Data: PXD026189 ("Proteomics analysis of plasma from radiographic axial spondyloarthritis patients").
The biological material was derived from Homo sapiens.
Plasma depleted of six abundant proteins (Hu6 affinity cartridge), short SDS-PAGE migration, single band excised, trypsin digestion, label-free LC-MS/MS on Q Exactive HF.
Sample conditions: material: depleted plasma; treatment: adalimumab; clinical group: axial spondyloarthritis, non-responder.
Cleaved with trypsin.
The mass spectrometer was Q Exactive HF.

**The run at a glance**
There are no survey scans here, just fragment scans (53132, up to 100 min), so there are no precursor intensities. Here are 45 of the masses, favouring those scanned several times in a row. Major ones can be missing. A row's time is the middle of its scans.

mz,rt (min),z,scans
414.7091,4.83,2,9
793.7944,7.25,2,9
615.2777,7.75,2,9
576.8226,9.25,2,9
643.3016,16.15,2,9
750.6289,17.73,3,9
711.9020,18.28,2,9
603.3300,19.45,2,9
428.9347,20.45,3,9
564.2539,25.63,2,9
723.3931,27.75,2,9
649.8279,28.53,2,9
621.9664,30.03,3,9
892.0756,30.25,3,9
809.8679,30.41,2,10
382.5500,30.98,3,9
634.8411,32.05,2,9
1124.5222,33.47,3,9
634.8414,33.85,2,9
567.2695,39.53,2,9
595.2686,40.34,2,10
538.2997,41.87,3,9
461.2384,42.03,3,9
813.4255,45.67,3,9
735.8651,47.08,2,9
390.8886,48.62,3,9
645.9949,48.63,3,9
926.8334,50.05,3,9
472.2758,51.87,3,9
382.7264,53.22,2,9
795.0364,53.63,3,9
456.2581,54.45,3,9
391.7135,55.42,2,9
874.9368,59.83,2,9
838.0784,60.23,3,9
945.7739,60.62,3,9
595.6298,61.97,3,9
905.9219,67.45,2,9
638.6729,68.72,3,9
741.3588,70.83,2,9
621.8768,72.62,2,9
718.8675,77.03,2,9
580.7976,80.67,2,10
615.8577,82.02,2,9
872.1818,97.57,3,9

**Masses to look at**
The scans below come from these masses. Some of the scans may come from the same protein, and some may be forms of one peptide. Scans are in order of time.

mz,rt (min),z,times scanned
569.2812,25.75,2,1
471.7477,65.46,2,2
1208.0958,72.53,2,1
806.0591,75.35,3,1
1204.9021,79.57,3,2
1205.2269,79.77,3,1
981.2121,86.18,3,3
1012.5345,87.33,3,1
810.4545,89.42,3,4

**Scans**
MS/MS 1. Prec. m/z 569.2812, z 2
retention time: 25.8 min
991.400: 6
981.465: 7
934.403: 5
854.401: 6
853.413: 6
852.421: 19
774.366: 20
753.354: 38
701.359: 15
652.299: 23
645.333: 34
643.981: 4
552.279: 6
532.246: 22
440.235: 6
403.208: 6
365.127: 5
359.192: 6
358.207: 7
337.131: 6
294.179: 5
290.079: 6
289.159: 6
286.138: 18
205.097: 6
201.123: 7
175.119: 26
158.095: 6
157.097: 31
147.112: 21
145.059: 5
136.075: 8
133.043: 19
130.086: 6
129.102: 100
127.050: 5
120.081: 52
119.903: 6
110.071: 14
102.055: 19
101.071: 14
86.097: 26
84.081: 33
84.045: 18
Ranking:
* GVEVTGQYER (confidence 0.99)
Explained peaks: 84.045 imm. E-H2O, 101.071 imm. Q, 102.055 imm. E, 129.102 a2, 136.075 imm. Y, 157.097 b2, 158.095 y1-NH3, 175.119 y1, 201.123 int(VT), 286.138 b3, 652.299 y5, 753.354 y6, 852.421 y7, 981.465 y8

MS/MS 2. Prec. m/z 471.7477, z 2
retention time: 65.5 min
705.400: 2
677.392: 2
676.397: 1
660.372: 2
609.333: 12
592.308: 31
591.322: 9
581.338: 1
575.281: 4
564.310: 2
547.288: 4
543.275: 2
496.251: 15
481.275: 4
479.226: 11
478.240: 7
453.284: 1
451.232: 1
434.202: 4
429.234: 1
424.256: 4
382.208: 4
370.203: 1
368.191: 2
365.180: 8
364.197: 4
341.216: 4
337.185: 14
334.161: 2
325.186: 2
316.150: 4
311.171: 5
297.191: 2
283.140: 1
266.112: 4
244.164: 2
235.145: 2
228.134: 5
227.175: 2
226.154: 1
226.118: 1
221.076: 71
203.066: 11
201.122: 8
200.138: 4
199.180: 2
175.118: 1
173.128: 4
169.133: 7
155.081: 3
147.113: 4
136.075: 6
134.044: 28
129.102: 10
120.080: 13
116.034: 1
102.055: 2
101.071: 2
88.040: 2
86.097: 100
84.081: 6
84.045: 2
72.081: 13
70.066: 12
Ranking:
* QGPVNLLSD (confidence 0.99)
Explained peaks: 70.066 imm. P, 72.081 imm. V, 84.045 imm. Q-NH3, 86.097 imm. L/I, 88.040 imm. D, 101.071 a1, 116.034 y1-H2O, 134.044 y1, 155.081 int(GP), 173.128 int(LS-CO), 199.180 int(LL-CO), 200.138 int(NL-CO), 201.122 int(LS), 203.066 y2-H2O, 221.076 y2, 227.175 int(LL), 228.134 int(NL), 266.112 b3-NH3, 283.140 b3, 311.171 int(PVN), 316.150 y3-H2O, 334.161 y3, 341.216 int(NLL), 364.197 b4-H2O, 365.180 b4-NH3, 368.191 int(GPVN), 382.208 b4, 424.256 int(PVNL), 429.234 y4-H2O, 478.240 b5-H2O, 479.226 b5-NH3, 496.251 b5, 543.275 y5-H2O, 581.338 a6, 591.322 b6-H2O, 592.308 b6-NH3, 609.333 b6

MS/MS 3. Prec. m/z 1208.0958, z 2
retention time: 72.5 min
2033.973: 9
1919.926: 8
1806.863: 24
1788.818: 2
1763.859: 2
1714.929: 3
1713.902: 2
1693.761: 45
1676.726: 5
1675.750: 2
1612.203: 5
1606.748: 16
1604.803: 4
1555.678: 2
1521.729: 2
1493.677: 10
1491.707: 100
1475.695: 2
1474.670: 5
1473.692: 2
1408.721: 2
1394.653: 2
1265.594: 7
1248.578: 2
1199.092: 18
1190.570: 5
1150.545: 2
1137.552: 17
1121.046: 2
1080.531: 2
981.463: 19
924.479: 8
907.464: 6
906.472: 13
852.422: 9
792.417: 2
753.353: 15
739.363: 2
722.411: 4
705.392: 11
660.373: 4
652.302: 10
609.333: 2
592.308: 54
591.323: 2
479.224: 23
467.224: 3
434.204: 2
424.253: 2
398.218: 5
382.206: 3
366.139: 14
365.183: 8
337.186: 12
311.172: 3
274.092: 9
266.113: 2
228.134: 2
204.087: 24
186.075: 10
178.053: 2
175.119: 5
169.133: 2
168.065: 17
Against scan 1, the neutral mass is about 1277.63 Da heavier. Shared peaks include that scan's y1, y5, y6, y7 and y8.
Ranking:
* QGPVNLLSDPEQGVEVTGQYER (confidence 0.99)
Explained peaks: 175.119 y1, 228.134 int(NL), 266.113 b3-NH3, 311.172 int(PVN), 365.183 b4-NH3, 382.206 b4, 424.253 int(PVNL), 467.224 y3, 479.224 b5-NH3, 591.323 b6-H2O, 592.308 b6-NH3, 609.333 b6, 652.302 y5, 705.392 b7-NH3, 722.411 b7, 753.353 y6, 792.417 b8-NH3, 852.422 y7, 906.472 b9-H2O, 924.479 b9, 981.463 y8, 1080.531 y9, 1137.552 y10, 1199.092 precursor-H2O^2+, 1248.578 y11-NH3, 1394.653 y12, 1473.692 y13-H2O, 1474.670 y13-NH3, 1491.707 y13, 1606.748 y14, 1675.750 y15-H2O, 1676.726 y15-NH3, 1693.761 y15, 1763.859 b17, 1788.818 y16-H2O, 1806.863 y16, 1919.926 y17, 2033.973 y18

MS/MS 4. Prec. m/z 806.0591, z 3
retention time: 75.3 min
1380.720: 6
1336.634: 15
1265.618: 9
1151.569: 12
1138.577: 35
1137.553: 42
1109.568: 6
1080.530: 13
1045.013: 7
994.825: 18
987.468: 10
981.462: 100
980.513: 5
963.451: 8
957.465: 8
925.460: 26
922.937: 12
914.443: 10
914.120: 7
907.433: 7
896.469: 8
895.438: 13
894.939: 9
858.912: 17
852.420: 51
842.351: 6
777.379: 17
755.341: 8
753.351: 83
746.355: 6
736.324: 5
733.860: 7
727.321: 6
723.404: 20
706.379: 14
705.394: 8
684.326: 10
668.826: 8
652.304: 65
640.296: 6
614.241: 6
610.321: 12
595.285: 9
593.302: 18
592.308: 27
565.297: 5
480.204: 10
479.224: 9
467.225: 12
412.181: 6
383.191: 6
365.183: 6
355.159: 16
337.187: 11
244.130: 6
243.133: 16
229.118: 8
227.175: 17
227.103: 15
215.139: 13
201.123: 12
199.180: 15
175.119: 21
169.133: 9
Compared with scan 3, the neutral mass is about 0.98 Da heavier. Shared peaks include that scan's y1, y3, y5, y6, y7, y8, y9 and y10. Moved by the same mass: that scan's b4 to 383.191, b6 to 610.321, b7 to 723.404, b9 to 925.460.
Ranking:
* Q[Deamidated]GPVNLLSDPEQGVEVTGQYER (confidence 0.70)
* QGPVN[Deamidated]LLSDPEQGVEVTGQYER (confidence 0.20)
Explained peaks (first sequence): 175.119 y1, 199.180 int(LL-CO), 201.123 int(LS), 227.103 int(PE), 227.175 int(LL), 229.118 int(VE), 355.159 int(PEQ), 365.183 b4-H2O, 383.191 b4, 412.181 int(PEQG), 467.225 y3, 479.224 b5-H2O, 480.204 b5-NH3, 592.308 b6-H2O, 595.285 y4, 610.321 b6, 640.296 int(PEQGVE), 652.304 y5, 705.394 b7-H2O, 706.379 b7-NH3, 723.404 b7, 736.324 y6-NH3, 746.355 y13^2+, 753.351 y6, 852.420 y7, 925.460 b9, 963.451 y8-H2O, 981.462 y8, 1080.530 y9, 1137.553 y10, 1151.569 b11, 1265.618 y11, 1336.634 b13

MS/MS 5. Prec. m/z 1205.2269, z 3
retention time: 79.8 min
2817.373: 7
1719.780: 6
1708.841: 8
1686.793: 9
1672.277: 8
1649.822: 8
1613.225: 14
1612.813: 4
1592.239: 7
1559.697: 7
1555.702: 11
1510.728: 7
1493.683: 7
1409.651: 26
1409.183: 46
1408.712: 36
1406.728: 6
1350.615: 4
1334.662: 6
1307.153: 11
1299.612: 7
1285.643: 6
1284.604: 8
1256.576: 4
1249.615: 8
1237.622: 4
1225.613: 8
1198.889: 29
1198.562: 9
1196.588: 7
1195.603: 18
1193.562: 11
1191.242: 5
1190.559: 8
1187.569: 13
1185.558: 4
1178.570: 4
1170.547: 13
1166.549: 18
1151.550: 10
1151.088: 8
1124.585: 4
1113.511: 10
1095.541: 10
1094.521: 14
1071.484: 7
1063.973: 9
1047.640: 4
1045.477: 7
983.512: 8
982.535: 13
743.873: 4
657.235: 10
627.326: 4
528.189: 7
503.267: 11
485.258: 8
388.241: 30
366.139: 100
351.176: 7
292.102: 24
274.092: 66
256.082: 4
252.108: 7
Ranking:
* DTDRFSSHVGGTLGQ[Deamidated]FYQEVLWGSPAASDDGRR via the M+1 peak (confidence 0.50)
* DTDRFSSHVGGTLGQFYQ[Deamidated]EVLWGSPAASDDGRR via the M+1 peak (confidence 0.10)
Explained peaks (first sequence): 351.176 int(HVGG), 388.241 y3, 485.258 y4-H2O, 503.267 y4, 743.873 y14^2+, 1045.477 b9, 1063.973 b19^2+, 1071.484 y11-NH3, 1094.521 y30^3+, 1113.511 b20^2+, 1166.549 y32^3+, 1198.889 precursor-H2O^3+, 1256.576 y12-H2O, 1284.604 y24^2+, 1555.702 b29^2+, 1559.697 b15, 1613.225 b30^2+, 1719.780 b32^2+

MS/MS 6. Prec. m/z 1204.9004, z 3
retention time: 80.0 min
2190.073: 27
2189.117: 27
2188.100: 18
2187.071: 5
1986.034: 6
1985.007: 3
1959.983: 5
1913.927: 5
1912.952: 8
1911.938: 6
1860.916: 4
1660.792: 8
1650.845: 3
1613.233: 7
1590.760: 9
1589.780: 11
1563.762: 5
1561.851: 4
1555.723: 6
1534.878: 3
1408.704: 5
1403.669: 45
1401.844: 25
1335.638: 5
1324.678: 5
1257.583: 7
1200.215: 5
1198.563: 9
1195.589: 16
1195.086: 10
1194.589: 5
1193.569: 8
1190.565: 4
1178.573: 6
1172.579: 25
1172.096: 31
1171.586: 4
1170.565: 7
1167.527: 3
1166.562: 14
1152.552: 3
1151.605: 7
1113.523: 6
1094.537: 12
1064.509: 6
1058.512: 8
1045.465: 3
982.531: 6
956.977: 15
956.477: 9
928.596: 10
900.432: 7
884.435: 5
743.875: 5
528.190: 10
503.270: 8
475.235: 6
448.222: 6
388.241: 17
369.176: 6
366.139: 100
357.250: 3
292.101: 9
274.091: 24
Ranking:
* DTDRFSSHVGGTLGQFYQ[Deamidated]EVLWGSPAASDDGRR (confidence 0.20)
* DTDRFSSHVGGTLGQ[Deamidated]FYQEVLWGSPAASDDGRR (confidence 0.20)
* DTDRFSSHVGGTLGQFYQEVLWGSPAASDDGRR via the M+1 peak (confidence 0.15)
Explained peaks (first sequence): 388.241 y3, 503.270 y4, 743.875 y14^2+, 1045.465 b9, 1094.537 y30^3+, 1113.523 b20^2+, 1166.562 y32^3+, 1257.583 y12-NH3, 1555.723 b29^2+, 1613.233 b30^2+

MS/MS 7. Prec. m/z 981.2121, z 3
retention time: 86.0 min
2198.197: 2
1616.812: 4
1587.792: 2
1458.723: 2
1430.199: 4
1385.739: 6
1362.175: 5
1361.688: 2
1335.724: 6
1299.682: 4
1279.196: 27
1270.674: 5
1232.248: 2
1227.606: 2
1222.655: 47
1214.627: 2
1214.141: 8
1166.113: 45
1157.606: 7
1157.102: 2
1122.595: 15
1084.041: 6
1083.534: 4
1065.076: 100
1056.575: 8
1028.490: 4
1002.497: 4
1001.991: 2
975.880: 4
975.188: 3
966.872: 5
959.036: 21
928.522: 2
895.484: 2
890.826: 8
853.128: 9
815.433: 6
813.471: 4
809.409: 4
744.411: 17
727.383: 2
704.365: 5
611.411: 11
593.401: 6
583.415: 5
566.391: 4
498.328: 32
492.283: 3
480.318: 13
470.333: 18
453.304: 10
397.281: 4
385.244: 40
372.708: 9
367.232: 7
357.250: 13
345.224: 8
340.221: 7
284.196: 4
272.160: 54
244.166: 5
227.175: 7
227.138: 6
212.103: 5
Ranking:
* TGLLLLSDPDKVTIGLLFWDGRGEGLR (confidence 0.90)
Explained peaks: 227.175 int(LL), 244.166 a3, 272.160 b3, 284.196 int(GLL), 345.224 y3, 357.250 a4, 367.232 b4-H2O, 372.708 y7^2+, 385.244 b4, 397.281 int(GLLL), 470.333 a5, 480.318 b5-H2O, 498.328 b5, 583.415 a6, 593.401 b6-H2O, 611.411 b6, 727.383 y7-NH3, 744.411 y7, 813.471 b8, 890.826 y24^3+, 928.522 y25^3+, 959.036 y17^2+, 1028.490 y9-NH3, 1065.076 y19^2+, 1122.595 y20^2+, 1157.102 y21-H2O^2+, 1166.113 y21^2+, 1214.141 y22-NH3^2+, 1222.655 y22^2+, 1270.674 y23-NH3^2+, 1279.196 y23^2+, 1335.724 y24^2+, 2198.197 b20

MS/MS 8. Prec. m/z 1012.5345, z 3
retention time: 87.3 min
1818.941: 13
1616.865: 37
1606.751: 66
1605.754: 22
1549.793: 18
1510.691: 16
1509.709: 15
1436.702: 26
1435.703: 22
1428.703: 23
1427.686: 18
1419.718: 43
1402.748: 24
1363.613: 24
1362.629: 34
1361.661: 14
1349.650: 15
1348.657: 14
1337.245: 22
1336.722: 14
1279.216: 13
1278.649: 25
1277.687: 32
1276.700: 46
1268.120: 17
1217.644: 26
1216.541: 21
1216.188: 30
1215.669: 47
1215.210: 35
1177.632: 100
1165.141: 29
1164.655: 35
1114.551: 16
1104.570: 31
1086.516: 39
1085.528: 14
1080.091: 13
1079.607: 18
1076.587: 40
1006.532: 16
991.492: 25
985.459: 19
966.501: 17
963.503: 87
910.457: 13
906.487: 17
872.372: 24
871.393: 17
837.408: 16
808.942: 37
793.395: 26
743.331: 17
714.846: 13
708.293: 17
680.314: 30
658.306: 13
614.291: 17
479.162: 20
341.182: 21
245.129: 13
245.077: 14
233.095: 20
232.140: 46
Ranking:
* MTMDKTGLLLLSDPDKVTIGLLFWDGR (confidence 0.99)
Explained peaks: 232.140 y2, 233.095 b2, 341.182 int(PDK), 479.162 b4, 680.314 y5, 793.395 y6, 808.942 y14^2+, 906.487 y7, 963.503 y8, 966.501 y17^2+, 991.492 b9, 1006.532 precursor-H2O^3+, 1076.587 y9, 1079.607 y19^2+, 1104.570 b10, 1164.655 y21^2+, 1177.632 y10, 1217.644 b11, 1276.700 y11, 1279.216 y23^2+, 1336.722 y24^2+, 1402.748 b25^2+, 1419.718 b13, 1616.865 y14, 1818.941 y16

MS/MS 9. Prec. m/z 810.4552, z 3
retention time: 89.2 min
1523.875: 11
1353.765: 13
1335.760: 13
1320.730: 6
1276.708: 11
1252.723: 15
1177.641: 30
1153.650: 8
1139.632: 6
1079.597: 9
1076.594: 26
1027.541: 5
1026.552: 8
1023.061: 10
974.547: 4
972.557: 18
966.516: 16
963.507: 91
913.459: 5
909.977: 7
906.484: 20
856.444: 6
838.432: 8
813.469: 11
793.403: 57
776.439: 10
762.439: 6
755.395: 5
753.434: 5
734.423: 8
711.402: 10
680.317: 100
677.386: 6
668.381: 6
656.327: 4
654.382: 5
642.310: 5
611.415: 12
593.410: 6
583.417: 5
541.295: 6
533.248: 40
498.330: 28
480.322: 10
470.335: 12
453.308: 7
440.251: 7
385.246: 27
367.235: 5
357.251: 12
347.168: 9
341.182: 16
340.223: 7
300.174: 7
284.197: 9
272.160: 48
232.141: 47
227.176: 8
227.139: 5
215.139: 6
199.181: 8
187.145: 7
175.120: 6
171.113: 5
Against scan 7, the neutral mass is about 512.27 Da lighter. The peaks in common include scan 7's b3, b4, b5, b6 and b8. Shifted by that mass, divided by the ion's charge: that scan's y7 to 232.141 (y2 here), y21^2+ to 909.977 (y16^2+ here), y22^2+ to 966.516 (y17^2+ here), y23^2+ to 1023.061 (y18^2+ here), y24^2+ to 1079.597 (y19^2+ here).
Ranking:
* TGLLLLSDPDKVTIGLLFWDGR (confidence 0.99)
Explained peaks: 171.113 int(GL), 175.120 y1, 187.145 int(TI-CO), 199.181 int(LL-CO), 215.139 int(TI), 227.176 int(LL), 232.141 y2, 272.160 b3, 284.197 int(GLL), 341.182 int(PDK), 347.168 y3, 357.251 a4, 367.235 b4-H2O, 385.246 b4, 440.251 int(PDKV), 470.335 a5, 480.322 b5-H2O, 498.330 b5, 533.248 y4, 583.417 a6, 593.410 b6-H2O, 611.415 b6, 654.382 int(PDKVTI), 668.381 b13-H2O^2+, 677.386 b13^2+, 680.317 y5, 753.434 b15-H2O^2+, 762.439 b15^2+, 793.403 y6, 813.469 b8, 906.484 y7, 909.977 y16^2+, 963.507 y8, 966.516 y17^2+, 1023.061 y18^2+, 1076.594 y9, 1079.597 y19^2+, 1153.650 b11, 1177.641 y10, 1252.723 b12, 1276.708 y11, 1335.760 b13-H2O, 1353.765 b13, 1523.875 b15

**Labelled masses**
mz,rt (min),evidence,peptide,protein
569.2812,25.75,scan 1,GVEVTGQYER,ITIH4
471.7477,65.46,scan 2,QGPVNLLSD,ITIH4
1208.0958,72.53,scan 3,QGPVNLLSDPEQGVEVTGQYER,ITIH4
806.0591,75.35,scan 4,Q[Deamidated]GPVNLLSDPEQGVEVTGQYER (site uncertain),ITIH4
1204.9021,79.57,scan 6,DTDRFSSHVGGTLGQFYQ[Deamidated]EVLWGSPAASDDGRR (only a guess),"ITIH4, if the peptide is right"
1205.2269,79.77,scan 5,DTDRFSSHVGGTLGQ[Deamidated]FYQEVLWGSPAASDDGRR via the M+1 peak (uncertain),"ITIH4, if the peptide is right"
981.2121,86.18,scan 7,TGLLLLSDPDKVTIGLLFWDGRGEGLR,ITIH4
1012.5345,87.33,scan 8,MTMDKTGLLLLSDPDKVTIGLLFWDGR,ITIH4
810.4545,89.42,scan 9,TGLLLLSDPDKVTIGLLFWDGR,ITIH4

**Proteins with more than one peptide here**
- Scans 1, 2, 3, 4, 7, 8 and 9: 6 peptides of Inter-alpha-trypsin inhibitor heavy chain H4 (ITIH4, Q14624). These scans cover residues 754-775 and 827-858 of its 930 residues. Scans 5 and 6 may belong here too.